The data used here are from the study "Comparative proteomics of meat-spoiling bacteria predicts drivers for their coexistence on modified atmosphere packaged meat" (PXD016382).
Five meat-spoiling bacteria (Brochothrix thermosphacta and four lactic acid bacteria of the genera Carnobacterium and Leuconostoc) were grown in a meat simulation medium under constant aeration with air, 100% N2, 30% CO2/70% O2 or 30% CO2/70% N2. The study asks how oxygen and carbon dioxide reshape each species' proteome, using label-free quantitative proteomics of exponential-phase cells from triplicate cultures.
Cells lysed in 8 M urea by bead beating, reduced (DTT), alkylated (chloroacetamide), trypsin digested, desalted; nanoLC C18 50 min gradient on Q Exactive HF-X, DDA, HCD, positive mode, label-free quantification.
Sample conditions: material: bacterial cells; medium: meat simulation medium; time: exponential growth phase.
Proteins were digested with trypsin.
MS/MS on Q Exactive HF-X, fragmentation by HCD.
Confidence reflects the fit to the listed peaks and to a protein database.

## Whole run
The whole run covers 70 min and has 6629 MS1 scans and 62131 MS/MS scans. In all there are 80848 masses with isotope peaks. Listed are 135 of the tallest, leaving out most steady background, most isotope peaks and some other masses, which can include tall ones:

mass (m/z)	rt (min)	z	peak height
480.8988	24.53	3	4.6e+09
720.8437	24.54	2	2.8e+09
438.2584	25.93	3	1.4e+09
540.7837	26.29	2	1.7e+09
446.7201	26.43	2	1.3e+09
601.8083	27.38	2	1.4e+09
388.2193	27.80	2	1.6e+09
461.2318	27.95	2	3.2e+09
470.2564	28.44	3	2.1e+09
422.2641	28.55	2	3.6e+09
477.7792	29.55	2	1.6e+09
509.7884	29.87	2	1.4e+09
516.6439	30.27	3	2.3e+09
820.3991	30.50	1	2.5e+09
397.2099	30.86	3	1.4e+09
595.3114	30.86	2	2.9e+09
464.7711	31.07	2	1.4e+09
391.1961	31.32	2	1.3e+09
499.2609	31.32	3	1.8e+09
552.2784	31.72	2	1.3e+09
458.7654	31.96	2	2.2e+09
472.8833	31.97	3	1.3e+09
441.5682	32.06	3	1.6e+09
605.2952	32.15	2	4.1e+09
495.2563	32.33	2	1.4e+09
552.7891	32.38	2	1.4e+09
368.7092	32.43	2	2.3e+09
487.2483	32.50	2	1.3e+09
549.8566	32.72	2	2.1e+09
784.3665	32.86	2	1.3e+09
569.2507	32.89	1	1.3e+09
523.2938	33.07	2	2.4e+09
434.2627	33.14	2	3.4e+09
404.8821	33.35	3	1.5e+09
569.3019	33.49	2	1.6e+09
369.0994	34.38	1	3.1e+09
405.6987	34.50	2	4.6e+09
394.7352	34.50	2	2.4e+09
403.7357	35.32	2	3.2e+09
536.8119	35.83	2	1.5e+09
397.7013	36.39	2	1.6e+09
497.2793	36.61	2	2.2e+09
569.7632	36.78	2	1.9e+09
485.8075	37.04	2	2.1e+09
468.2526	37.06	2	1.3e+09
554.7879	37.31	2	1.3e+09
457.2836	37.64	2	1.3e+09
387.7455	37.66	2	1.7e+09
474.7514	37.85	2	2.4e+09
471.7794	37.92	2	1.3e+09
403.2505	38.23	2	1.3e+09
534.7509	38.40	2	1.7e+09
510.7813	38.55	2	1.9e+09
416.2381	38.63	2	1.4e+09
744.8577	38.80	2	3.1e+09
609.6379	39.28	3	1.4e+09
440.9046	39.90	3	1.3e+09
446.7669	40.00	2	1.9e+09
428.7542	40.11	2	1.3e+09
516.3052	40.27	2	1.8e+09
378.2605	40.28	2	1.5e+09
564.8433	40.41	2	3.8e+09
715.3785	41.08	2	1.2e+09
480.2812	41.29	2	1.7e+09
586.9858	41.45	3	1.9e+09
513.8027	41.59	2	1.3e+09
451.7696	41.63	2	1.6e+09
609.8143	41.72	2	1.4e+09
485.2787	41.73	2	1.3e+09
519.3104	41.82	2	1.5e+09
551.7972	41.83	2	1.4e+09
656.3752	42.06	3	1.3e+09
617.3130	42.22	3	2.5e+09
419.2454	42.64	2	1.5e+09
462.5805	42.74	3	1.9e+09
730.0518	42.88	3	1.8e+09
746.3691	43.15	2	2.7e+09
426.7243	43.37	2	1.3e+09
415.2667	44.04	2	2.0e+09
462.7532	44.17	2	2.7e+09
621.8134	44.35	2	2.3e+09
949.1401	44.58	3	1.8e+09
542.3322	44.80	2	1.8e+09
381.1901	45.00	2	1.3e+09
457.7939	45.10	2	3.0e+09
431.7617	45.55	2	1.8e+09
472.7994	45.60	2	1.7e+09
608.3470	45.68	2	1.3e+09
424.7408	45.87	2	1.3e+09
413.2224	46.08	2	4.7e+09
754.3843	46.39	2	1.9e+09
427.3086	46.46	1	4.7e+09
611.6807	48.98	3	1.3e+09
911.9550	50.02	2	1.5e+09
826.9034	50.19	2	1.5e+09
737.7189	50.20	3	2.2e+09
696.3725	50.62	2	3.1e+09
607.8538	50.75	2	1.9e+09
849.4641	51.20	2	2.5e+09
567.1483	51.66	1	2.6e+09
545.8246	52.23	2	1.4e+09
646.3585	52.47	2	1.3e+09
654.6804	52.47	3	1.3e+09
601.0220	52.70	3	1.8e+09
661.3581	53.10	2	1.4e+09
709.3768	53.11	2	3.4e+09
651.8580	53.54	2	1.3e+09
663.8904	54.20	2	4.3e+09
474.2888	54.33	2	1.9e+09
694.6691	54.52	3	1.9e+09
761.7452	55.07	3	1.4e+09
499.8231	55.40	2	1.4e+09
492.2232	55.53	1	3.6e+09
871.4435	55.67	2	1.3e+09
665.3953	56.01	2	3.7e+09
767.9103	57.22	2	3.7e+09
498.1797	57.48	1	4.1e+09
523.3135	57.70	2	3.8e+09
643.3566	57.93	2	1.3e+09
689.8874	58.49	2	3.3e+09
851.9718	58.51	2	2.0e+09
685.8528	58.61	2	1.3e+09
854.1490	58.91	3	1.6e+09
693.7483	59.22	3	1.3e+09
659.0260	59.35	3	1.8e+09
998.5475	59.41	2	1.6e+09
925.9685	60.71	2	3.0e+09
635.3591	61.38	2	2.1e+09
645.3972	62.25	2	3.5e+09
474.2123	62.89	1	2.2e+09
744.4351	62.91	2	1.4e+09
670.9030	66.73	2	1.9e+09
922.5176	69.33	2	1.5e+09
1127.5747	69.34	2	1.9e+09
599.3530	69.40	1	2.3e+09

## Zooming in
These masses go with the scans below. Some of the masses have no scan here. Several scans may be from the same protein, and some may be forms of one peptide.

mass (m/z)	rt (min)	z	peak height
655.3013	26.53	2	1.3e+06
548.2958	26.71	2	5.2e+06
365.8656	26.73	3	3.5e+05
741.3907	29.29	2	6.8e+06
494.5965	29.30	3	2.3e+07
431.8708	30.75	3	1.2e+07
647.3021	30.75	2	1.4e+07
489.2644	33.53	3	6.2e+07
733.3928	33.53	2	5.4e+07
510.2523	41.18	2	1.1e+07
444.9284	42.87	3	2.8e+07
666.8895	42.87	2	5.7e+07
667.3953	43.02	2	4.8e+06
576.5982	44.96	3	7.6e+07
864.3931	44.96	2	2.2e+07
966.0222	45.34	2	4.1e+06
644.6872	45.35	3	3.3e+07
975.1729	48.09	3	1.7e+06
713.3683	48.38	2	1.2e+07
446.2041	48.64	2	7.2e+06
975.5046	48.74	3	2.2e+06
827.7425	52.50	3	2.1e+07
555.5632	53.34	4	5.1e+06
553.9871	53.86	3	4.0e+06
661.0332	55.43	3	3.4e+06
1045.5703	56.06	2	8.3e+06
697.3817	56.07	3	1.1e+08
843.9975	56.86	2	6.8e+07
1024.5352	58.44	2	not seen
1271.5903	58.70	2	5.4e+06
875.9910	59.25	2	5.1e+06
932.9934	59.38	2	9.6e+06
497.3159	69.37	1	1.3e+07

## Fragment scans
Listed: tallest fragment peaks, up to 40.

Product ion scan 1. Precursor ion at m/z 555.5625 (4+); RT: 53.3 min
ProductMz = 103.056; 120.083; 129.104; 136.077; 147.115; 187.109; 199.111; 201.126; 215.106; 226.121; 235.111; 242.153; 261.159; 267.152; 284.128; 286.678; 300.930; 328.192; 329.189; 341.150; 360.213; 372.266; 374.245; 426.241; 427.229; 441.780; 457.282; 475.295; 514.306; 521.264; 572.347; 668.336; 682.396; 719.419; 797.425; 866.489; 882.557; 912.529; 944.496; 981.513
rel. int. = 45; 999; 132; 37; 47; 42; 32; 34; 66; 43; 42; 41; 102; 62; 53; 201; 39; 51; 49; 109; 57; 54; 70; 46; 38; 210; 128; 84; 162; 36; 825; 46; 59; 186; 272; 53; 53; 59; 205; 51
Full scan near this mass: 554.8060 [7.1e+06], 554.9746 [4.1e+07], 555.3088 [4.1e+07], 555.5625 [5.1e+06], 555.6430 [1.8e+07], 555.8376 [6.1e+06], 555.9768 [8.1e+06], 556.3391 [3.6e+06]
Assigned peaks: no ion series assigned
Suggested sequence: no peptide assigned

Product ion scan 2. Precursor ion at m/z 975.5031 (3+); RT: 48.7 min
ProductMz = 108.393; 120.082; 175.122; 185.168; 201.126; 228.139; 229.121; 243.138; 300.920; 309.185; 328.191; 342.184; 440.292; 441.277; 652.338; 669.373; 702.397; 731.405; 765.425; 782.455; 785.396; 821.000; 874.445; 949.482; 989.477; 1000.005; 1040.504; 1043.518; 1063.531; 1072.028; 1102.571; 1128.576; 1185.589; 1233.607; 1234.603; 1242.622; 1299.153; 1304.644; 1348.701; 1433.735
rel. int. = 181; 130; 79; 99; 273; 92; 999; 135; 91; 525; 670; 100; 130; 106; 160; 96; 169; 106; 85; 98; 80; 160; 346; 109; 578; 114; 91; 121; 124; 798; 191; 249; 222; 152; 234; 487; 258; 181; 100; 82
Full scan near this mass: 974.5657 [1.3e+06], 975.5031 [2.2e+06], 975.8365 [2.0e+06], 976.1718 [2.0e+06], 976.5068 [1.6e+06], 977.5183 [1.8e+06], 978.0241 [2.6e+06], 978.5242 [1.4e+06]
Assigned peaks:
| m/z | ion |
|---|---|
| 175.122 | y1 |
| 702.397 | y7 |
| 874.445 | y9 |
| 989.477 | y10 |
| 1102.571 | y11 |
| 1233.607 | y12 |
| 1304.644 | y13 |
| 785.396 | y15++ |
| 949.482 | y18++ |
| 1000.005 | y19++ |
| 1043.518 | y20++ |
| 1072.028 | y21++ |
| 1128.576 | y22++ |
| 1185.589 | y23++ |
| 1242.622 | y24++ |
| 1299.153 | y25++ |
| 1348.701 | y26++ |
| 229.121 | b2 |
| 328.191 | b3 |
| 441.277 | b4 |
| 669.373 | b6 |
| 782.455 | b7 |
| 1063.531 | y21-NH3++ |
| 652.338 | b6-NH3 |
| 765.425 | b7-NH3 |
| 201.126 | a2 |
| 228.139 | internal IN |
| 342.184 | internal INN |
Suggested sequence: VEVINNLGSTTINHQAMIN(+0.98)GDANISAAR
Match probability: 99%

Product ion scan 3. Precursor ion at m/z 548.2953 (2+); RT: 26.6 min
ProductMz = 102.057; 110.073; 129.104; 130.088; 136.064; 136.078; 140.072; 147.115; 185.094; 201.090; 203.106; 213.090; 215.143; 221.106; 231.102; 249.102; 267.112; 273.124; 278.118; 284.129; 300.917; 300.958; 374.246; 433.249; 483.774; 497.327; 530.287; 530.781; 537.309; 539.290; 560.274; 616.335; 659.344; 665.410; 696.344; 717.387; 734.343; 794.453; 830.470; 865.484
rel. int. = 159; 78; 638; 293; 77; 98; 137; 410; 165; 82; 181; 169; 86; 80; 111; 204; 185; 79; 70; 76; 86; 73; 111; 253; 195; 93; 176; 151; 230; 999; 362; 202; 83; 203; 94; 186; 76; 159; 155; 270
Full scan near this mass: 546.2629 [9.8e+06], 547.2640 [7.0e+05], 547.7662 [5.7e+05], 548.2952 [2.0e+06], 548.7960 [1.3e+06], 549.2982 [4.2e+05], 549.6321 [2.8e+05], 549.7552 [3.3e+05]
Assigned peaks:
| m/z | ion |
|---|---|
| 147.115 | y1 |
| 374.246 | y3 |
| 537.309 | y4 |
| 665.410 | y5 |
| 794.453 | y6 |
| 865.484 | y7 |
| 433.249 | y7++ |
| 483.774 | y8++ |
| 231.102 | b2 |
| 129.104 | y1-H2O |
| 130.088 | y1-NH3 |
| 213.090 | b2-H2O |
| 284.129 | b3-H2O |
| 102.057 | a1 |
| 203.106 | a2 |
| 539.290 | p-H2O++ |
| 201.090 | internal AE |
| 278.118 | internal YN |
| 136.078 | immonium Y |
Suggested sequence: ETAEKYNLK
Match probability: 99%

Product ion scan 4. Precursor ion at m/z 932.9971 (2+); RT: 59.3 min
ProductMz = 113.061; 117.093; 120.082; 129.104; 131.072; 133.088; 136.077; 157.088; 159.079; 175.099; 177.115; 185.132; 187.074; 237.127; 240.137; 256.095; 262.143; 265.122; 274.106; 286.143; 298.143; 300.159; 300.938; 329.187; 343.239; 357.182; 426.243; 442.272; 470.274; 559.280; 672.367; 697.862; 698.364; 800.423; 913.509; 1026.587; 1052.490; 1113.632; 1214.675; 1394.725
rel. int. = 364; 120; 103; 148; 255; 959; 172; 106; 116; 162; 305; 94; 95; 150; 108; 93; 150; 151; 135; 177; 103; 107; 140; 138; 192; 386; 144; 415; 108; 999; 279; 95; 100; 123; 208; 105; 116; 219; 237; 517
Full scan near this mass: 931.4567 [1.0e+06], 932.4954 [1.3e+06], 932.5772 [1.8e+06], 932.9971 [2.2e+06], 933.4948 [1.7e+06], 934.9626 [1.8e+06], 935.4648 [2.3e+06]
Assigned peaks:
| m/z | ion |
|---|---|
| 262.143 | y2 |
| 559.280 | y5 |
| 672.367 | y6 |
| 800.423 | y7 |
| 913.509 | y8 |
| 1026.587 | y9 |
| 1113.632 | y10 |
| 1214.675 | y11 |
| 265.122 | b2 |
| 237.127 | a2 |
| 256.095 | internal GTD-H2O |
| 274.106 | internal GTD |
| 298.143 | internal PAE |
| 329.187 | internal AEK |
| 442.272 | internal SILQ |
| 136.077 | immonium Y |
Suggested sequence: YTGTDLTSILQLPAEKD
Match probability: 99%

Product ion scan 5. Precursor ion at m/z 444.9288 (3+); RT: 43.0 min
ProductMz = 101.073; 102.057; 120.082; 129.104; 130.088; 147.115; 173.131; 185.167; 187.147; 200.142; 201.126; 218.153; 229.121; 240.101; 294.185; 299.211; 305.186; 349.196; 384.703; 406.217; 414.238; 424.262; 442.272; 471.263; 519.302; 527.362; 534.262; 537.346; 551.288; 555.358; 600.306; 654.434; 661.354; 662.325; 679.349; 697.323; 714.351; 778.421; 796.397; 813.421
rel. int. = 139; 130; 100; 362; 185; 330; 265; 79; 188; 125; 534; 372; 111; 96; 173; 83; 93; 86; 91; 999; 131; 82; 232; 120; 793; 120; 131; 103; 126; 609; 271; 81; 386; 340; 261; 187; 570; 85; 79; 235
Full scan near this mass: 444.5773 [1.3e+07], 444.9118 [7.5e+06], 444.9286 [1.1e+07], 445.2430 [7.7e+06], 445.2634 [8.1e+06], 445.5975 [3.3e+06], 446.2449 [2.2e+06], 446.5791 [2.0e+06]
Assigned peaks:
| m/z | ion |
|---|---|
| 147.115 | y1 |
| 294.185 | y2 |
| 551.288 | y4 |
| 679.349 | y5 |
| 778.421 | y6 |
| 200.142 | b2 |
| 442.272 | b4 |
| 555.358 | b5 |
| 654.434 | b6 |
| 129.104 | y1-H2O |
| 130.088 | y1-NH3 |
| 534.262 | y4-NH3 |
| 662.325 | y5-NH3 |
| 424.262 | b4-H2O |
| 537.346 | b5-H2O |
| 527.362 | a5 |
| 101.073 | immonium Q |
| 102.057 | immonium E |
| 120.082 | immonium F |
Suggested sequence: KALEIVQQEFK
Match probability: 99%
Probable second peptide in the scan: KGLDGENVLGMAK [z=3] - y2 218.153, b3 299.211, y3 349.196, y4 406.217, b4 414.238, b5 471.263, y5 519.302, b6 600.306, b7 714.351, b8 813.421

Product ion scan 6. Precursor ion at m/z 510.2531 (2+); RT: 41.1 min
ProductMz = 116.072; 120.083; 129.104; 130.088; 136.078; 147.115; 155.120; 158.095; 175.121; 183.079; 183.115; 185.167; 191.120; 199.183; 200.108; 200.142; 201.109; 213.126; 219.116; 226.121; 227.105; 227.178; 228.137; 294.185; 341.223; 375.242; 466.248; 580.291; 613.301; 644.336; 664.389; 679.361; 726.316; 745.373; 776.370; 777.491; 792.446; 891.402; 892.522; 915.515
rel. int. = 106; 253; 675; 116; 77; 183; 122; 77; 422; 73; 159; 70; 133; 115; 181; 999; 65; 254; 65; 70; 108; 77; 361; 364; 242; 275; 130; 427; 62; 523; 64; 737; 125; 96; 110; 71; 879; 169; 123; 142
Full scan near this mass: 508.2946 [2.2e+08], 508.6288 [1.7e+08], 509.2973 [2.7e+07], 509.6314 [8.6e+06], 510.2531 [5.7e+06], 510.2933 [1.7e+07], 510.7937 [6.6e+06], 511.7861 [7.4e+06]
Assigned peaks:
| m/z | ion |
|---|---|
| 147.115 | y1 |
| 294.185 | y2 |
| 613.301 | y5 |
| 776.370 | y6 |
| 891.402 | y7 |
| 726.316 | b6 |
| 129.104 | y1-H2O |
| 130.088 | y1-NH3 |
| 226.121 | b2-H2O |
| 227.105 | b2-NH3 |
| 120.083 | immonium F |
| 136.078 | immonium Y |
Suggested sequence: KDYGFDFK
Match probability: 99%
Probable second peptide in the scan: NLLVNYQR [z=2] - y1 175.121, b2 228.137, b3 341.223, y3 466.248, y4 580.291, y5 679.361, y6 792.446

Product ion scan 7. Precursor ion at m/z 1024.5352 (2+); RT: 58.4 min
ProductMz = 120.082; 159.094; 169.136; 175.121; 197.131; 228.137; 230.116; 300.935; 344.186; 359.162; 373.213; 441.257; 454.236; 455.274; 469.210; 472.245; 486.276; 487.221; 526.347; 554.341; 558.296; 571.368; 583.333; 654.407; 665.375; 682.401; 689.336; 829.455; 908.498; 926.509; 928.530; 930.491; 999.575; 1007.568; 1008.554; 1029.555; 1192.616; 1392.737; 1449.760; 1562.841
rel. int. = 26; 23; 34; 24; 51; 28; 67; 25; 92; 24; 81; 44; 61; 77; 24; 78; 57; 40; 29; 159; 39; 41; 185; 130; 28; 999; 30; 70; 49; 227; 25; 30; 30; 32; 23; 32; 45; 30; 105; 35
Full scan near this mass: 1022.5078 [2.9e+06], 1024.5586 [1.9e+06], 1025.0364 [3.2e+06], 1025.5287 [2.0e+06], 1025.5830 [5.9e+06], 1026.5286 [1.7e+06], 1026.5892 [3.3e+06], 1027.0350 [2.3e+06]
Assigned peaks: no ion series assigned
Suggested sequence: no reliable match

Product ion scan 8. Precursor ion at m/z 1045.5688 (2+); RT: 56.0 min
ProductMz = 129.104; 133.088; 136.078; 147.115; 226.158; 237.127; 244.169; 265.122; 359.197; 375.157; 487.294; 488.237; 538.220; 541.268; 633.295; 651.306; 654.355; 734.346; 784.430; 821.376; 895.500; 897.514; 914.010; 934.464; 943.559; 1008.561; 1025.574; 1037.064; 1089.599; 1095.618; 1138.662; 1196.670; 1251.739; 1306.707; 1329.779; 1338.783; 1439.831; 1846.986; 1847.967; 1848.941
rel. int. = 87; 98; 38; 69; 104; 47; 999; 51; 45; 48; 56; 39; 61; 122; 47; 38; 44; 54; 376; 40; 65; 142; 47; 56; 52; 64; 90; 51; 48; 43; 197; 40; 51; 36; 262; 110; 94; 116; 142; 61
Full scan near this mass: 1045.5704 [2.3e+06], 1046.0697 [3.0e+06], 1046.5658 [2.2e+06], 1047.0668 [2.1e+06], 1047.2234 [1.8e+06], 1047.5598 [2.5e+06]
Against scan 4, this peptide measures about 225.14 Da heavier. Shared peaks include scan 4's b2. Shifted by that mass: scan 4's y2 to 487.294 (y4 here), y5 to 784.430 (y7 here), y6 to 897.514 (y8 here), y7 to 1025.574 (y9 here), y8 to 1138.662 (y10 here).
Assigned peaks:
| m/z | ion |
|---|---|
| 147.115 | y1 |
| 244.169 | y2 |
| 359.197 | y3 |
| 487.294 | y4 |
| 784.430 | y7 |
| 897.514 | y8 |
| 1025.574 | y9 |
| 1138.662 | y10 |
| 1251.739 | y11 |
| 1338.783 | y12 |
| 1439.831 | y13 |
| 265.122 | b2 |
| 538.220 | b5 |
| 651.306 | b6 |
| 1306.707 | b12 |
| 129.104 | y1-H2O |
| 226.158 | y2-H2O |
| 633.295 | b6-H2O |
| 734.346 | b7-H2O |
| 821.376 | b8-H2O |
| 934.464 | b9-H2O |
| 237.127 | a2 |
| 1037.064 | p-NH3++ |
| 375.157 | internal TGTD |
| 541.268 | internal PAEKD |
| 136.078 | immonium Y |
Suggested sequence: YTGTDLTSILQLPAEKDPK
Match probability: 99%

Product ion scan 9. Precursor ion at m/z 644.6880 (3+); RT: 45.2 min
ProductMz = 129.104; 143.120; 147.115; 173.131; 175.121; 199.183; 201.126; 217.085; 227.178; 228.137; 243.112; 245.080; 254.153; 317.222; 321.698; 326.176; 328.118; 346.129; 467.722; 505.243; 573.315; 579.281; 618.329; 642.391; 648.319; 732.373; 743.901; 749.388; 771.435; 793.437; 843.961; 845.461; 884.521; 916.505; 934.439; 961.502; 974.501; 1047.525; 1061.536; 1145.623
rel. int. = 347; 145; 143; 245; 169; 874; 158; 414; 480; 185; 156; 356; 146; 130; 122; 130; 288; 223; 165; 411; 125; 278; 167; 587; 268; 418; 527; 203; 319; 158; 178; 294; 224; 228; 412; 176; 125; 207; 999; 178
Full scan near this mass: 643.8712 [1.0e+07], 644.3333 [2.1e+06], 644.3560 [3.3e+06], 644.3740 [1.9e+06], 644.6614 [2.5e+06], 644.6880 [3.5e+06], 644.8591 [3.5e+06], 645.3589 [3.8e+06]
Assigned peaks:
| m/z | ion |
|---|---|
| 147.115 | y1 |
| 317.222 | y3 |
| 642.391 | y6 |
| 321.698 | y6++ |
| 771.435 | y7 |
| 884.521 | y8 |
| 228.137 | b2 |
| 934.439 | b8 |
| 467.722 | b8++ |
| 1047.525 | b9 |
| 129.104 | y1-H2O |
| 201.126 | y2-NH3 |
| 573.315 | b5-NH3 |
| 326.176 | internal PEV |
Suggested sequence: LNYKADNDLIEPEVVAK with an M+1 precursor
Match probability: 90%

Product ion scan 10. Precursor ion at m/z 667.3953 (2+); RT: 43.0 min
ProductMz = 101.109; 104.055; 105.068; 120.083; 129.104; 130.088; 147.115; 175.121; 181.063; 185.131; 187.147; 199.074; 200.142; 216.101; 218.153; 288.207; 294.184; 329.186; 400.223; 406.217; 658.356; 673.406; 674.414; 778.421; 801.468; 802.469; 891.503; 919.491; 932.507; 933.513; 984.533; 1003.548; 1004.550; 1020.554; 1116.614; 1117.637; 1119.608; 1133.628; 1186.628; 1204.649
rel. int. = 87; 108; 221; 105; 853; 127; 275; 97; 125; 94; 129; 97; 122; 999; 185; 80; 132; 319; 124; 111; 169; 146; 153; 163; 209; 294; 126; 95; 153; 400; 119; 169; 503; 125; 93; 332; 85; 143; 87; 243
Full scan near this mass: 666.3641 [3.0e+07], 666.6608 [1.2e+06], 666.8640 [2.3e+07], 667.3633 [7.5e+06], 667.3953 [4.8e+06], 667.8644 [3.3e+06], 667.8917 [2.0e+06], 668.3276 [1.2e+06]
Assigned peaks:
| m/z | ion |
|---|---|
| 147.115 | y1 |
| 294.184 | y2 |
| 778.421 | y6 |
| 891.503 | y7 |
| 1020.554 | y8 |
| 1133.628 | y9 |
| 1204.649 | y10 |
| 200.142 | b2 |
| 129.104 | y1-H2O |
| 130.088 | y1-NH3 |
| 1116.614 | y9-NH3 |
| 101.109 | a1 |
| 120.083 | immonium F |
Suggested sequence: KALEIVQQEFK with an M+1 precursor
Match probability: 99%

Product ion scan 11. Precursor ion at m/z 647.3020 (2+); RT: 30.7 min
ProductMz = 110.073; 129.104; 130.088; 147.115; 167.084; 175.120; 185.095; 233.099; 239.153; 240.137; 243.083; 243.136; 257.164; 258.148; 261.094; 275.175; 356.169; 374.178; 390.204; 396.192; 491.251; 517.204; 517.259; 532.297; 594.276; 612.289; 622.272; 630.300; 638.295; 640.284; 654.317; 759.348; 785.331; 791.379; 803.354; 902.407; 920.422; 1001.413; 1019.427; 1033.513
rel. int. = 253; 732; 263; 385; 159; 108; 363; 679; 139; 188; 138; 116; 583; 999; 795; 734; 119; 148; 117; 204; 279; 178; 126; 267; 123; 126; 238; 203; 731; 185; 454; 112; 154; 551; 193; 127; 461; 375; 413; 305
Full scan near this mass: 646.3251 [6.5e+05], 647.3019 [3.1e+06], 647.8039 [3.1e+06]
Assigned peaks:
| m/z | ion |
|---|---|
| 147.115 | y1 |
| 275.175 | y2 |
| 390.204 | y3 |
| 491.251 | y4 |
| 654.317 | y5 |
| 791.379 | y6 |
| 396.192 | y6++ |
| 920.422 | y7 |
| 1033.513 | y8 |
| 517.259 | y8++ |
| 261.094 | b2 |
| 374.178 | b3 |
| 640.284 | b5 |
| 803.354 | b6 |
| 1019.427 | b8 |
| 129.104 | y1-H2O |
| 130.088 | y1-NH3 |
| 257.164 | y2-H2O |
| 258.148 | y2-NH3 |
| 902.407 | y7-H2O |
| 243.083 | b2-H2O |
| 356.169 | b3-H2O |
| 622.272 | b5-H2O |
| 785.331 | b6-H2O |
| 1001.413 | b8-H2O |
| 233.099 | a2 |
| 612.289 | a5 |
| 638.295 | p-H2O++ |
| 243.136 | internal IE |
| 110.073 | immonium H |
Suggested sequence: EMIEHYTDQK
Match probability: 99%

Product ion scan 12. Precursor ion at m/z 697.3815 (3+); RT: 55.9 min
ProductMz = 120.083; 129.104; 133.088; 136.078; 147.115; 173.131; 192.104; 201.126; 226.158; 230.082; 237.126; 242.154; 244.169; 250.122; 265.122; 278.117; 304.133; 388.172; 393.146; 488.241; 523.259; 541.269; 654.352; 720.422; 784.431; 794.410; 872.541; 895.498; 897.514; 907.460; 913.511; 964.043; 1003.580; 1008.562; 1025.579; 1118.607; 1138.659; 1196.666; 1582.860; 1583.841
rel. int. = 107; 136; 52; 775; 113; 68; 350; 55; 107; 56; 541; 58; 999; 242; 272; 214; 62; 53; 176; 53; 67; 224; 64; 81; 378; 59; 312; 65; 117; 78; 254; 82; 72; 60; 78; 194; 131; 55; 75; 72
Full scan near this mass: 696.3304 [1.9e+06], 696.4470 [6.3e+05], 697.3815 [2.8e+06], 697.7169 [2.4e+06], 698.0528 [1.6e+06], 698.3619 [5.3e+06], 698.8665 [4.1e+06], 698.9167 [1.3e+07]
Same neutral mass as scan 8, in a different charge state and at about the same time. Recurring here: that scan's b2, y1, y2, y7, y8, y9 and y10.
Assigned peaks:
| m/z | ion |
|---|---|
| 147.115 | y1 |
| 244.169 | y2 |
| 784.431 | y7 |
| 897.514 | y8 |
| 1025.579 | y9 |
| 1138.659 | y10 |
| 720.422 | y13++ |
| 913.511 | y17++ |
| 964.043 | y18++ |
| 265.122 | b2 |
| 129.104 | y1-H2O |
| 226.158 | y2-H2O |
| 304.133 | b3-H2O |
| 237.126 | a2 |
| 173.131 | internal SI-CO |
| 201.126 | internal SI |
| 242.154 | internal LQ |
| 541.269 | internal PAEKD |
| 136.078 | immonium Y |
Suggested sequence: YTGTDLTSILQLPAEKDPK
Match probability: 90%
Probable second peptide in the scan: NYDMPIIMVTAK [z=2] - b2 278.117, b3 393.146, y8 872.541, y9 1003.580, y10 1118.607

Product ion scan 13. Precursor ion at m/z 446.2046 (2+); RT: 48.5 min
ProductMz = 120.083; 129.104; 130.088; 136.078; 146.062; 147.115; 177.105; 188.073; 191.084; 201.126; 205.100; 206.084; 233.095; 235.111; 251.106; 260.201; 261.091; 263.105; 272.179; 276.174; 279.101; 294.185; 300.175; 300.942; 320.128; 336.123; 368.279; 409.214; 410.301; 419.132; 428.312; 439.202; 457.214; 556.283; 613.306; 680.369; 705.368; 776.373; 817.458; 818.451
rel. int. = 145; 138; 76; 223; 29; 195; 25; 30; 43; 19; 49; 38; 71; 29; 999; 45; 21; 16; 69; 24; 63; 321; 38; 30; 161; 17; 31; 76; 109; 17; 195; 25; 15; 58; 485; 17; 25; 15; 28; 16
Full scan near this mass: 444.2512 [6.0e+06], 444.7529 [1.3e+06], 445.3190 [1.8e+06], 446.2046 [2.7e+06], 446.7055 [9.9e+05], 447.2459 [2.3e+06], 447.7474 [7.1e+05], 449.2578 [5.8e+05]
Compared with scan 6, this peptide measures about 128.10 Da lighter. The peaks in common include scan 6's y1, y2, y5 and y6.
Assigned peaks:
| m/z | ion |
|---|---|
| 147.115 | y1 |
| 294.185 | y2 |
| 409.214 | y3 |
| 556.283 | y4 |
| 613.306 | y5 |
| 776.373 | y6 |
| 279.101 | b2 |
| 336.123 | b3 |
| 129.104 | y1-H2O |
| 130.088 | y1-NH3 |
| 276.174 | y2-H2O |
| 261.091 | b2-H2O |
| 251.106 | a2 |
| 177.105 | internal GF-CO |
| 205.100 | internal GF |
| 235.111 | internal FD-CO |
| 263.105 | internal FD |
| 320.128 | internal GFD |
| 120.083 | immonium F |
| 136.078 | immonium Y |
Suggested sequence: DYGFDFK
Match probability: 99%

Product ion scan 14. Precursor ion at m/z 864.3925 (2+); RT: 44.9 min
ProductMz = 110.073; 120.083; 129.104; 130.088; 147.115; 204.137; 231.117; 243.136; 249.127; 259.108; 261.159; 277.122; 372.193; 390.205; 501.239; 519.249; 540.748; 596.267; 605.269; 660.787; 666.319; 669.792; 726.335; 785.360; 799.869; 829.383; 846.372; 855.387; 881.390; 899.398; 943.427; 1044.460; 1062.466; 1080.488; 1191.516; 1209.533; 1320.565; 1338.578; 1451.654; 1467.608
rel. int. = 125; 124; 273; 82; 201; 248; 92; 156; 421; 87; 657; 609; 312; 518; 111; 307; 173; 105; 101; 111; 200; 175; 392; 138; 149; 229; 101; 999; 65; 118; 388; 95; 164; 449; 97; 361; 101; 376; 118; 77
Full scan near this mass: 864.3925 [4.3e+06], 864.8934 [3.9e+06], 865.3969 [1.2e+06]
Assigned peaks:
| m/z | ion |
|---|---|
| 147.115 | y1 |
| 204.137 | y2 |
| 261.159 | y3 |
| 666.319 | y6 |
| 829.383 | y7 |
| 943.427 | y8 |
| 1080.488 | y9 |
| 540.748 | y9++ |
| 1451.654 | y12 |
| 726.335 | y12++ |
| 799.869 | y13++ |
| 277.122 | b2 |
| 390.205 | b3 |
| 519.249 | b4 |
| 785.360 | b6 |
| 899.398 | b7 |
| 1062.466 | b8 |
| 1209.533 | b9 |
| 605.269 | b9++ |
| 1338.578 | b10 |
| 669.792 | b10++ |
| 1467.608 | b11 |
| 129.104 | y1-H2O |
| 130.088 | y1-NH3 |
| 259.108 | b2-H2O |
| 372.193 | b3-H2O |
| 501.239 | b4-H2O |
| 881.390 | b7-H2O |
| 1044.460 | b8-H2O |
| 1191.516 | b9-H2O |
| 596.267 | b9-H2O++ |
| 1320.565 | b10-H2O |
| 660.787 | b10-H2O++ |
| 249.127 | a2 |
| 855.387 | p-H2O++ |
| 243.136 | internal LE |
| 110.073 | immonium H |
| 120.083 | immonium F |
Suggested sequence: EFLEEHNYFEEGGK
Match probability: 99%

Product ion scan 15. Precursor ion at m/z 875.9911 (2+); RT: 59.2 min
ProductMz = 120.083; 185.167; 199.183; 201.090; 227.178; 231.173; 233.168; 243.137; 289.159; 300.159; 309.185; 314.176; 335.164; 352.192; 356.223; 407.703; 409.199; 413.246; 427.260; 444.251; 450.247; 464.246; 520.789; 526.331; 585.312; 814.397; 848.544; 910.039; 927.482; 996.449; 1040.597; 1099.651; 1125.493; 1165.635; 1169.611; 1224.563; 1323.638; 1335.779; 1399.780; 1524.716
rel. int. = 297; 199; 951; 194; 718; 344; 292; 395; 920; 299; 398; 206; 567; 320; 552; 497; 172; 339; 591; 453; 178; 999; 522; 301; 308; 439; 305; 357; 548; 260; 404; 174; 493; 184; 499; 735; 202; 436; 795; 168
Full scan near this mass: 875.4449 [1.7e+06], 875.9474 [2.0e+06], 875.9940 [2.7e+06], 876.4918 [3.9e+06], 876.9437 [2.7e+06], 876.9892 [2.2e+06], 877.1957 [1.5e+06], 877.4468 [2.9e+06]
Assigned peaks:
| m/z | ion |
|---|---|
| 444.251 | y4 |
| 1099.651 | y10 |
Suggested sequence: YTGTDLTSILQLPAEK with an M+1 precursor
Match probability: 55%

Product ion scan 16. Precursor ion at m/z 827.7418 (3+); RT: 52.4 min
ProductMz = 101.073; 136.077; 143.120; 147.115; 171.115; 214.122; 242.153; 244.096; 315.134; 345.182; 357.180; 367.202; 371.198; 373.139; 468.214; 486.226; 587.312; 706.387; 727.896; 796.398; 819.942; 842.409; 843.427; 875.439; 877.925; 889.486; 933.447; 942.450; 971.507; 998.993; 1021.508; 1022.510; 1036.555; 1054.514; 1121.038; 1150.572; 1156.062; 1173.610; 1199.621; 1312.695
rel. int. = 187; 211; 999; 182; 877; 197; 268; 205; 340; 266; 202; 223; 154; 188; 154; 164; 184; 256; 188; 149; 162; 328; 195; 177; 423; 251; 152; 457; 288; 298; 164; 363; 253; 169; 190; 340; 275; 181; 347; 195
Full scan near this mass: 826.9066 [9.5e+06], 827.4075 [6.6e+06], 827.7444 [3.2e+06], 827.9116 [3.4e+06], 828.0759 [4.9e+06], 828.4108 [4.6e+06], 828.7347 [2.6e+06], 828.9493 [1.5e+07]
Assigned peaks:
| m/z | ion |
|---|---|
| 147.115 | y1 |
| 367.202 | y3 |
| 796.398 | y7 |
| 842.409 | y15++ |
| 877.925 | y16++ |
| 942.450 | y17++ |
| 998.993 | y18++ |
| 1156.062 | y21++ |
| 171.115 | b2 |
| 242.153 | b3 |
| 357.180 | b4 |
| 1021.508 | y9-NH3 |
| 933.447 | y17-H2O++ |
| 1054.514 | y19-NH3++ |
| 468.214 | b5-NH3 |
| 143.120 | a2 |
| 244.096 | internal DQ |
| 315.134 | internal ADQ |
| 371.198 | internal QLE |
| 486.226 | internal DQLE |
| 101.073 | immonium Q |
| 136.077 | immonium Y |
Suggested sequence: AVADQLEAGVDTSWLEKEGDGYK
Match probability: 90%

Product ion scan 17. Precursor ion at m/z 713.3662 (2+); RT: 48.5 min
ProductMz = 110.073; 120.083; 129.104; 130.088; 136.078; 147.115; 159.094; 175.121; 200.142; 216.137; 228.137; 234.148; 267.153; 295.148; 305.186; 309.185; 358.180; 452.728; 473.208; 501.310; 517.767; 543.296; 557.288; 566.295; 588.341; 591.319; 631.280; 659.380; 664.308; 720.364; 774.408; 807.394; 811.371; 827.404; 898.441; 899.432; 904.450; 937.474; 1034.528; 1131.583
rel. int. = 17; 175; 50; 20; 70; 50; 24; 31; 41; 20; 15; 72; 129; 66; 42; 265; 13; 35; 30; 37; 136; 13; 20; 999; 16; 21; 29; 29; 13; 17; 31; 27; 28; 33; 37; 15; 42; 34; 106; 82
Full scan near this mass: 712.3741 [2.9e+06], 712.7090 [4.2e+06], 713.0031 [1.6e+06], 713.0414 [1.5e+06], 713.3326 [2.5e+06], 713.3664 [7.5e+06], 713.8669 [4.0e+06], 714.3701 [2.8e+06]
Assigned peaks:
| m/z | ion |
|---|---|
| 147.115 | y1 |
| 234.148 | y2 |
| 305.186 | y3 |
| 501.310 | y5 |
| 588.341 | y6 |
| 659.380 | y7 |
| 774.408 | y8 |
| 937.474 | y9 |
| 1034.528 | y10 |
| 517.767 | y10++ |
| 1131.583 | y11 |
| 566.295 | y11++ |
| 295.148 | b2 |
| 129.104 | y1-H2O |
| 130.088 | y1-NH3 |
| 216.137 | y2-H2O |
| 557.288 | y11-H2O++ |
| 267.153 | a2 |
| 358.180 | internal PPY |
| 473.208 | internal PPYD |
| 631.280 | internal PPYDAS |
| 120.083 | immonium F |
| 136.078 | immonium Y |
Suggested sequence: FFPPYDASPVASK
Match probability: 99%

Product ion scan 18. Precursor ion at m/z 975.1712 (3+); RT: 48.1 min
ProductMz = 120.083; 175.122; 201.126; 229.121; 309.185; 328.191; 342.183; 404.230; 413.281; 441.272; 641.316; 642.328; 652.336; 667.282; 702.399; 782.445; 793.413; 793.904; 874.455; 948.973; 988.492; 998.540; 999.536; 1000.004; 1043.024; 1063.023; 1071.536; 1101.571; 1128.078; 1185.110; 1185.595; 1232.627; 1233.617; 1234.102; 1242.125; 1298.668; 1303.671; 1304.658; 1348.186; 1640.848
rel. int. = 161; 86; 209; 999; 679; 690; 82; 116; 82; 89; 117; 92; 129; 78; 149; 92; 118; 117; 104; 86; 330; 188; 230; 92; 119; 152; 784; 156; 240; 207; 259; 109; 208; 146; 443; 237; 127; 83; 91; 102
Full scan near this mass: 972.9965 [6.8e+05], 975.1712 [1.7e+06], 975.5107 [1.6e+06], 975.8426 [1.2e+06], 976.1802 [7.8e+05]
Against scan 2, this peptide measures about 1.00 Da lighter. Shared peaks include that scan's b2, b3, b4, b7, y1, y7 and y9. Shifted by that mass, divided by the ion's charge: that scan's y10 to 988.492, y11 to 1101.571, y12 to 1232.627, y13 to 1303.671, y18++ to 948.973.
Assigned peaks:
| m/z | ion |
|---|---|
| 175.122 | y1 |
| 404.230 | y4 |
| 702.399 | y7 |
| 874.455 | y9 |
| 988.492 | y10 |
| 1101.571 | y11 |
| 1232.627 | y12 |
| 1303.671 | y13 |
| 652.336 | y13++ |
| 948.973 | y18++ |
| 1043.024 | y20++ |
| 1071.536 | y21++ |
| 1128.078 | y22++ |
| 1185.110 | y23++ |
| 1242.125 | y24++ |
| 1298.668 | y25++ |
| 1348.186 | y26++ |
| 229.121 | b2 |
| 328.191 | b3 |
| 441.272 | b4 |
| 782.445 | b7 |
| 1063.023 | y21-NH3++ |
| 1233.617 | y24-NH3++ |
| 201.126 | a2 |
| 413.281 | a4 |
| 342.183 | internal INN |
Suggested sequence: VEVINNLGSTTINHQAMINGDANISAAR
Match probability: 99%

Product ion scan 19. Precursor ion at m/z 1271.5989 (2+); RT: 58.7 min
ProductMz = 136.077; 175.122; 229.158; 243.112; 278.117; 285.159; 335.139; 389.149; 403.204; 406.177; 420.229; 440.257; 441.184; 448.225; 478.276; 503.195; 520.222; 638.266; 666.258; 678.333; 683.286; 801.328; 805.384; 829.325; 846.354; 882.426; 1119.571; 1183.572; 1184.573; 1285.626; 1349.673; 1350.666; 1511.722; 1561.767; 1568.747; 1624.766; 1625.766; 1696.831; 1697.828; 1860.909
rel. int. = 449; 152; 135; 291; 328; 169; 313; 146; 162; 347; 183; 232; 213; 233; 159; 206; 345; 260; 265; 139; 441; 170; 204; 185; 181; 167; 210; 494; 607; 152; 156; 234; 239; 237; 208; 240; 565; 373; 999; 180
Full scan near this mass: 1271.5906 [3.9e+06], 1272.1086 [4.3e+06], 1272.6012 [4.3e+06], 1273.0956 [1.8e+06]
Assigned peaks:
| m/z | ion |
|---|---|
| 478.276 | y4 |
| 1349.673 | y12 |
| 1696.831 | y15 |
| 278.117 | b2 |
| 406.177 | b3 |
| 520.222 | b4 |
| 683.286 | b5 |
| 846.354 | b6 |
| 389.149 | b3-NH3 |
| 503.195 | b4-NH3 |
| 666.258 | b5-NH3 |
| 829.325 | b6-NH3 |
| 441.184 | internal NYY |
| 136.077 | immonium Y |
| 1350.666 | y12 isotope |
Suggested sequence: YNQNYYPSYGFANTYAFMVTK
Match probability: 90%
Probable second peptide in the scan: YNGLVEEIGGPETPGFGFGM(+15.99)GLER [z=2] - y1 175.122, b3 335.139, b4 448.225, y6 678.333, b7 805.384, y8 882.426, y11 1183.572, y16 1624.766

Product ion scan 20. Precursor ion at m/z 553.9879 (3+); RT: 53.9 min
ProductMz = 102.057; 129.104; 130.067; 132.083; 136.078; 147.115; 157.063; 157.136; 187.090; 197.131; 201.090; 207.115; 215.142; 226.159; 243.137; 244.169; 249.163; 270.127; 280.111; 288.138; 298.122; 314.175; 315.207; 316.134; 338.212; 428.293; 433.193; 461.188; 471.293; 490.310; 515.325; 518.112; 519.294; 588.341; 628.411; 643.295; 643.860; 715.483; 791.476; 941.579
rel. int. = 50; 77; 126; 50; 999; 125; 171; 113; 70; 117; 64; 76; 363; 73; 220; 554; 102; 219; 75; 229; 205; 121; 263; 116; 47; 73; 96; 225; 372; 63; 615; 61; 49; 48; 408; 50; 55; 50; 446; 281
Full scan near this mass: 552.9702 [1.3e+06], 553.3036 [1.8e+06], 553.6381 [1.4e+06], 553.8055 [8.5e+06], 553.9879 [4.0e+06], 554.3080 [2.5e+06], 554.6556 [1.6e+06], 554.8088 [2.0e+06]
Assigned peaks:
| m/z | ion |
|---|---|
| 147.115 | y1 |
| 715.483 | y6 |
| 941.579 | y8 |
| 471.293 | y8++ |
| 588.341 | y10++ |
| 243.137 | b2 |
| 129.104 | y1-H2O |
| 643.860 | y11-H2O++ |
| 338.212 | b3-H2O |
| 102.057 | a1 |
| 215.142 | a2 |
| 314.175 | internal LEA |
| 136.078 | immonium Y |
Suggested sequence: EILEAYPEIDKVLK
Match probability: 90%
Probable second peptide in the scan: EWYLSIAPK [z=2] - y2 244.169, y3 315.207, b2 316.134, y4 428.293, y5 515.325, y6 628.411, y7 791.476

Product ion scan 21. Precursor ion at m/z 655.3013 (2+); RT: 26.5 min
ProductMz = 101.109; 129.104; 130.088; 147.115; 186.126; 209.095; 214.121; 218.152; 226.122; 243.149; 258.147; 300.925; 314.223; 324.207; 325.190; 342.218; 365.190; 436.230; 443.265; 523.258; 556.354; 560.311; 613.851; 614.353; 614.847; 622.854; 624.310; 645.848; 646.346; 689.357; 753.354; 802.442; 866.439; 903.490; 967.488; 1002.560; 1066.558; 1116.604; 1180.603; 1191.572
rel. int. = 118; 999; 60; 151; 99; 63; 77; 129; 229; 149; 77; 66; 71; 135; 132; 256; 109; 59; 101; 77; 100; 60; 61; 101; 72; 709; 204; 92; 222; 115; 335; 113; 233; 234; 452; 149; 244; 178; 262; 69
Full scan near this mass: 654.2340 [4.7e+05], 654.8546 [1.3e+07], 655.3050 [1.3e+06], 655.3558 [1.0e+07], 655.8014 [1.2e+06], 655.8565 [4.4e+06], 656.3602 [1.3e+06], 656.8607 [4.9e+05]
Assigned peaks:
| m/z | ion |
|---|---|
| 147.115 | y1 |
| 130.088 | y1-NH3 |
| 258.147 | y2-NH3 |
Suggested sequence: EM(+15.99)IEHYTDQK
Match probability: 60%

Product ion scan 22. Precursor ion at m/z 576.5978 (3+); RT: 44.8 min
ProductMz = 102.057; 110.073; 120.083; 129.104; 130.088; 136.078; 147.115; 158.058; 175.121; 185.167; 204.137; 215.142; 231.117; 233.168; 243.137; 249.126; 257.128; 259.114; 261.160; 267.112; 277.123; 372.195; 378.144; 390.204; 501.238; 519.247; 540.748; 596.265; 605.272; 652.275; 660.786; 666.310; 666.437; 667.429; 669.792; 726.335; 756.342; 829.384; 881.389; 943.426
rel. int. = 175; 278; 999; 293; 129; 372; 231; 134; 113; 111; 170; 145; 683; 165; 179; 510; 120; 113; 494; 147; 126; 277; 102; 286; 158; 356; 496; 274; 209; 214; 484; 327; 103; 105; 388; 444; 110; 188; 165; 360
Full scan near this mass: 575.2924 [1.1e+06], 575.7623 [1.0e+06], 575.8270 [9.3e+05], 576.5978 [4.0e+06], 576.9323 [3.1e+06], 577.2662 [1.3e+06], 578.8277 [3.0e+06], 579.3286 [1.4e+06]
The same neutral mass as scan 14, at another charge and at about the same time. Recurring here: scan 14's b10++, y1, y2, y3, y7, y8, y9++ and y12++.
Assigned peaks:
| m/z | ion |
|---|---|
| 147.115 | y1 |
| 204.137 | y2 |
| 261.160 | y3 |
| 829.384 | y7 |
| 943.426 | y8 |
| 540.748 | y9++ |
| 726.335 | y12++ |
| 277.123 | b2 |
| 390.204 | b3 |
| 519.247 | b4 |
| 605.272 | b9++ |
| 669.792 | b10++ |
| 129.104 | y1-H2O |
| 130.088 | y1-NH3 |
| 259.114 | b2-H2O |
| 372.195 | b3-H2O |
| 501.238 | b4-H2O |
| 881.389 | b7-H2O |
| 596.265 | b9-H2O++ |
| 660.786 | b10-H2O++ |
| 102.057 | a1 |
| 249.126 | a2 |
| 215.142 | internal LE-CO |
| 243.137 | internal LE |
| 267.112 | internal EH |
| 110.073 | immonium H |
| 120.083 | immonium F |
| 136.078 | immonium Y |
Suggested sequence: EFLEEHNYFEEGGK
Match probability: 99%

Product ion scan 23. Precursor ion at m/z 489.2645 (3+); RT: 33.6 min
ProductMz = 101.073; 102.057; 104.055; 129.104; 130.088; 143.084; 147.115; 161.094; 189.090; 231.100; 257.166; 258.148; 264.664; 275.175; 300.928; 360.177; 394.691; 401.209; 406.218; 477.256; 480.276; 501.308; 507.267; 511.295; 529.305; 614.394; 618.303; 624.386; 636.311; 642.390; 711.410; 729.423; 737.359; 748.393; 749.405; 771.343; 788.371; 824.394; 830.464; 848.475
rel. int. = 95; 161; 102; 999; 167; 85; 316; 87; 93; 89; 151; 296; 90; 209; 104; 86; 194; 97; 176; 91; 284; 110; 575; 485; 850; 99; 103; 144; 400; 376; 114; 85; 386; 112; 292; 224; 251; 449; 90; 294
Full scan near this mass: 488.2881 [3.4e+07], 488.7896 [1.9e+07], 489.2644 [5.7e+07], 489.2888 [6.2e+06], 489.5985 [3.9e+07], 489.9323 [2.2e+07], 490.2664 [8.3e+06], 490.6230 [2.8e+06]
Assigned peaks:
| m/z | ion |
|---|---|
| 147.115 | y1 |
| 275.175 | y2 |
| 406.218 | y3 |
| 507.267 | y4 |
| 636.311 | y5 |
| 737.359 | y6 |
| 824.394 | y7 |
| 529.305 | b5 |
| 642.390 | b6 |
| 729.423 | b7 |
| 129.104 | y1-H2O |
| 130.088 | y1-NH3 |
| 257.166 | y2-H2O |
| 258.148 | y2-NH3 |
| 618.303 | y5-H2O |
| 360.177 | y6-H2O++ |
| 511.295 | b5-H2O |
| 624.386 | b6-H2O |
| 711.410 | b7-H2O |
| 501.308 | a5 |
| 614.394 | a6 |
| 161.094 | internal ST-CO |
| 189.090 | internal ST |
| 231.100 | internal TE |
| 401.209 | internal LEGT |
| 101.073 | immonium Q |
| 102.057 | immonium E |
| 104.055 | immonium M |
Suggested sequence: KLEGTISTETMQK
Match probability: 99%

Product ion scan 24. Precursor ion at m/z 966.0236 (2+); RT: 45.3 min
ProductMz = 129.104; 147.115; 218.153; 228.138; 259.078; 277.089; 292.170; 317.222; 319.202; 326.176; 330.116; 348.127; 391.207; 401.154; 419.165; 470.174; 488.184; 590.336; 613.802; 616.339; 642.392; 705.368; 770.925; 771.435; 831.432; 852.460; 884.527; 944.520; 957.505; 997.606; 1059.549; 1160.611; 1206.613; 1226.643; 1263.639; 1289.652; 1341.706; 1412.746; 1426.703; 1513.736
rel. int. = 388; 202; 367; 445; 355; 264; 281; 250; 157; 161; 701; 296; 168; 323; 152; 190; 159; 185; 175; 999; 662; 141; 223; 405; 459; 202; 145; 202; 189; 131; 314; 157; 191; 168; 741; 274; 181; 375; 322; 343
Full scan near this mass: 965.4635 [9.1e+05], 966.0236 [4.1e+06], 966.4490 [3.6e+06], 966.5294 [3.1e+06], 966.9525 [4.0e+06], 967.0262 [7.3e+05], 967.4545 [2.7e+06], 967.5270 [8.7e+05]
Assigned peaks:
| m/z | ion |
|---|---|
| 147.115 | y1 |
| 218.153 | y2 |
| 317.222 | y3 |
| 642.392 | y6 |
| 771.435 | y7 |
| 884.527 | y8 |
| 997.606 | y9 |
| 1341.706 | y12 |
| 1412.746 | y13 |
| 770.925 | y14++ |
| 852.460 | y15++ |
| 228.138 | b2 |
| 391.207 | b3 |
| 590.336 | b5 |
| 705.368 | b6 |
| 1160.611 | b10 |
| 1289.652 | b11 |
| 129.104 | y1-H2O |
| 957.505 | p-NH3++ |
| 326.176 | internal PEV |
Suggested sequence: LNYKADNDLIEPEVVAK
Match probability: 99%
Probable second peptide in the scan: EM(+15.99)AASYGFDISQPAETAK [z=2] - b2 277.089, y3 319.202, b3 348.127, b4 419.165, y6 616.339, y8 831.432, y9 944.520, y10 1059.549, y11 1206.613, y12 1263.639, y13 1426.703, y14 1513.736

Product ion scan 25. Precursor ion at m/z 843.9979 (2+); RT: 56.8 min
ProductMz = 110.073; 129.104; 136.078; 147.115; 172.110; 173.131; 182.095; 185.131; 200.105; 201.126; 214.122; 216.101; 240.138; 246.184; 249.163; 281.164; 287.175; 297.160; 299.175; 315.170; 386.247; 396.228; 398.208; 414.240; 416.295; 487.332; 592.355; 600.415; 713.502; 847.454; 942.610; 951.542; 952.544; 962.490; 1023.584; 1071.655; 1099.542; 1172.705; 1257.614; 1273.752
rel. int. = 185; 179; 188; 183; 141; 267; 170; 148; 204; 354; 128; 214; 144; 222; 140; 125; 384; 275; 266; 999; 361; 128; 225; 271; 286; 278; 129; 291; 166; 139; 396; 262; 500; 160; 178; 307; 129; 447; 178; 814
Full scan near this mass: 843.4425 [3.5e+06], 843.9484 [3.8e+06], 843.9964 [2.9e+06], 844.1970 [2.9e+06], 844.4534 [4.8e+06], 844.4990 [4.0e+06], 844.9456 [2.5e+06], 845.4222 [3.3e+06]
Assigned peaks:
| m/z | ion |
|---|---|
| 147.115 | y1 |
| 246.184 | y2 |
| 416.295 | y4 |
| 487.332 | y5 |
| 600.415 | y6 |
| 713.502 | y7 |
| 942.610 | y9 |
| 1071.655 | y10 |
| 1172.705 | y11 |
| 1273.752 | y12 |
| 201.126 | b2 |
| 315.170 | b4 |
| 414.240 | b5 |
| 129.104 | y1-H2O |
| 240.138 | b3-H2O |
| 297.160 | b4-H2O |
| 396.228 | b5-H2O |
| 173.131 | a2 |
| 287.175 | a4 |
| 386.247 | a5 |
| 185.131 | internal LA |
| 214.122 | internal GGV |
| 216.101 | internal TGG |
Suggested sequence: VTGGVTTETQILAGIVK
Match probability: 99%

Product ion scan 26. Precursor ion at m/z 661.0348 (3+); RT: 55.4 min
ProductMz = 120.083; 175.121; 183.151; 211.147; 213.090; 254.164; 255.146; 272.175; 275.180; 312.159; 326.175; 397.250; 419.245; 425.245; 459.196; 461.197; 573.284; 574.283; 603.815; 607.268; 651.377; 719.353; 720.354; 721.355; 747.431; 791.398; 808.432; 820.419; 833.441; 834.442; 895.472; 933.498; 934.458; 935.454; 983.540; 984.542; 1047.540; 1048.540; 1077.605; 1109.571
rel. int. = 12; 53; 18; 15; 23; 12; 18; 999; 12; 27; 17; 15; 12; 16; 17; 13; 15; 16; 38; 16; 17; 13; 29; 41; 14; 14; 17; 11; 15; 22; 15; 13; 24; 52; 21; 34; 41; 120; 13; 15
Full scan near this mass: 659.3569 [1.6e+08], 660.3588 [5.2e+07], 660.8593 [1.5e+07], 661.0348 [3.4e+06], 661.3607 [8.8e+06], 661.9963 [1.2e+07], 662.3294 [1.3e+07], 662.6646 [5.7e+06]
Assigned peaks:
| m/z | ion |
|---|---|
| 808.432 | y8 |
| 1077.605 | y11 |
| 419.245 | b3 |
| 791.398 | b6 |
Suggested sequence: RVYPM(+15.99)QIGLVYDALAAGK
Match probability: 60%

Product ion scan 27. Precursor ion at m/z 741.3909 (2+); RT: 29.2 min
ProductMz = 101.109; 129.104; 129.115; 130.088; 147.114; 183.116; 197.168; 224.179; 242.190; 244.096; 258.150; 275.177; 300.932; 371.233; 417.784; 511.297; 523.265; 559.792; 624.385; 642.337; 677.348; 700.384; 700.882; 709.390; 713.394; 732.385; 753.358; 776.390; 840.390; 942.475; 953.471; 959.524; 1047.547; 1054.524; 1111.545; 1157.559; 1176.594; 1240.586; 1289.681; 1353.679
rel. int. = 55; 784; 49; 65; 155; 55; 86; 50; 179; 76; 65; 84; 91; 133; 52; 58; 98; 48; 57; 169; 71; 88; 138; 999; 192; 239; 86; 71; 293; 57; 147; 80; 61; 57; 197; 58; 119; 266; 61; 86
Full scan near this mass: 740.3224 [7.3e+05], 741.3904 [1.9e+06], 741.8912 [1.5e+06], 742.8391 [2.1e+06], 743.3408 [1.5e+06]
Against scan 23, this peptide measures about 16.00 Da heavier. Recurring here: scan 23's y1 and y2. Shifted by that mass: scan 23's y4 to 523.265, y6 to 753.358, y7 to 840.390.
Assigned peaks:
| m/z | ion |
|---|---|
| 147.114 | y1 |
| 275.177 | y2 |
| 523.265 | y4 |
| 753.358 | y6 |
| 840.390 | y7 |
| 953.471 | y8 |
| 1054.524 | y9 |
| 1111.545 | y10 |
| 1240.586 | y11 |
| 1353.679 | y12 |
| 677.348 | y12++ |
| 242.190 | b2 |
| 371.233 | b3 |
| 959.524 | b9 |
| 129.104 | y1-H2O |
| 130.088 | y1-NH3 |
| 258.150 | y2-NH3 |
| 776.390 | y7-CH4SO |
| 1047.547 | y10-CH4SO |
| 1176.594 | y11-CH4SO |
| 1289.681 | y12-CH4SO |
| 224.179 | b2-H2O |
| 511.297 | b5-H2O |
| 624.385 | b6-H2O |
| 101.109 | a1 |
| 709.390 | p-CH4SO++ |
| 732.385 | p-H2O++ |
Suggested sequence: KLEGTISTETM(+15.99)QK
Match probability: 99%

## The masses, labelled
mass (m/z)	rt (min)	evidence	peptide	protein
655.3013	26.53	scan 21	EM(+15.99)IEHYTDQK (uncertain)	Osmoprotectant ABC transporter substrate-binding protein (A0AAW9JYI0), if the peptide is right
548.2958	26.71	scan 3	ETAEKYNLK	Osmoprotectant ABC transporter substrate-binding protein (A0AAW9JYI0)
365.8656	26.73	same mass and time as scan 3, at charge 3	ETAEKYNLK	Osmoprotectant ABC transporter substrate-binding protein (A0AAW9JYI0)
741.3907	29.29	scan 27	KLEGTISTETM(+15.99)QK	Osmoprotectant ABC transporter substrate-binding protein (A0AAW9JYI0)
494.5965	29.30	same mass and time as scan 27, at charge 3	KLEGTISTETM(+15.99)QK	Osmoprotectant ABC transporter substrate-binding protein (A0AAW9JYI0)
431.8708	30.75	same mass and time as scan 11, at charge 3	EMIEHYTDQK	Osmoprotectant ABC transporter substrate-binding protein (A0AAW9JYI0)
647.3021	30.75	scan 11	EMIEHYTDQK	Osmoprotectant ABC transporter substrate-binding protein (A0AAW9JYI0)
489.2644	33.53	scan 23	KLEGTISTETMQK	Osmoprotectant ABC transporter substrate-binding protein (A0AAW9JYI0)
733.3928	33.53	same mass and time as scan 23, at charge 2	KLEGTISTETMQK	Osmoprotectant ABC transporter substrate-binding protein (A0AAW9JYI0)
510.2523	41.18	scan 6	KDYGFDFK	Osmoprotectant ABC transporter substrate-binding protein (A0AAW9JYI0)
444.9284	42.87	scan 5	KALEIVQQEFK	Osmoprotectant ABC transporter substrate-binding protein (A0AAW9JYI0)
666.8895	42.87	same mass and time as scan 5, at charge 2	KALEIVQQEFK	Osmoprotectant ABC transporter substrate-binding protein (A0AAW9JYI0)
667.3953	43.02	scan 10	KALEIVQQEFK with an M+1 precursor	Osmoprotectant ABC transporter substrate-binding protein (A0AAW9JYI0)
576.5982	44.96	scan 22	EFLEEHNYFEEGGK	Osmoprotectant ABC transporter substrate-binding protein (A0AAW9JYI0)
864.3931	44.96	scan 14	EFLEEHNYFEEGGK	Osmoprotectant ABC transporter substrate-binding protein (A0AAW9JYI0)
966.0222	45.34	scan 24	LNYKADNDLIEPEVVAK	Osmoprotectant ABC transporter substrate-binding protein (A0AAW9JYI0)
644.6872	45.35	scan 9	LNYKADNDLIEPEVVAK with an M+1 precursor	Osmoprotectant ABC transporter substrate-binding protein (A0AAW9JYI0)
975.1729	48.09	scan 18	VEVINNLGSTTINHQAMINGDANISAAR	Osmoprotectant ABC transporter substrate-binding protein (A0AAW9JYI0)
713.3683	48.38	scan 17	FFPPYDASPVASK	Osmoprotectant ABC transporter substrate-binding protein (A0AAW9JYI0)
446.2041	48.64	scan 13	DYGFDFK	Osmoprotectant ABC transporter substrate-binding protein (A0AAW9JYI0)
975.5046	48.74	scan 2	VEVINNLGSTTINHQAMIN(+0.98)GDANISAAR	Osmoprotectant ABC transporter substrate-binding protein (A0AAW9JYI0)
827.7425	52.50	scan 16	AVADQLEAGVDTSWLEKEGDGYK	Osmoprotectant ABC transporter substrate-binding protein (A0AAW9JYI0)
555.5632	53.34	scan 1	not assigned	-
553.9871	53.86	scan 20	EILEAYPEIDKVLK	Osmoprotectant ABC transporter substrate-binding protein (A0AAW9JYI0)
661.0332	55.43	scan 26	RVYPM(+15.99)QIGLVYDALAAGK (uncertain)	Osmoprotectant ABC transporter substrate-binding protein (A0AAW9JYI0), if the peptide is right
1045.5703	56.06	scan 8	YTGTDLTSILQLPAEKDPK	Osmoprotectant ABC transporter substrate-binding protein (A0AAW9JYI0)
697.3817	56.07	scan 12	YTGTDLTSILQLPAEKDPK	Osmoprotectant ABC transporter substrate-binding protein (A0AAW9JYI0)
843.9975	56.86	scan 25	VTGGVTTETQILAGIVK	Osmoprotectant ABC transporter substrate-binding protein (A0AAW9JYI0)
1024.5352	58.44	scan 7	not assigned	-
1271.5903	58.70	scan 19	YNQNYYPSYGFANTYAFMVTK	Osmoprotectant ABC transporter substrate-binding protein (A0AAW9JYI0)
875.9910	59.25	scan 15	YTGTDLTSILQLPAEK with an M+1 precursor (uncertain)	Osmoprotectant ABC transporter substrate-binding protein (A0AAW9JYI0), if the peptide is right
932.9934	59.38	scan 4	YTGTDLTSILQLPAEKD	Osmoprotectant ABC transporter substrate-binding protein (A0AAW9JYI0)
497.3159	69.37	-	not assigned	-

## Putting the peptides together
- Scans 2, 3, 4, 5, 6, 8, 9, 10, 11, 12, 13, 14, 16, 17, 18, 19, 20, 22, 23, 24, 25 and 27: 16 peptides of Osmoprotectant ABC transporter substrate-binding protein (RAK27_17100, A0AAW9JYI0). These scans cover residues 36-120, 123-152, 159-181, 185-192 and 237-307 of its 307 residues. Scans 15, 21 and 26 may belong here too.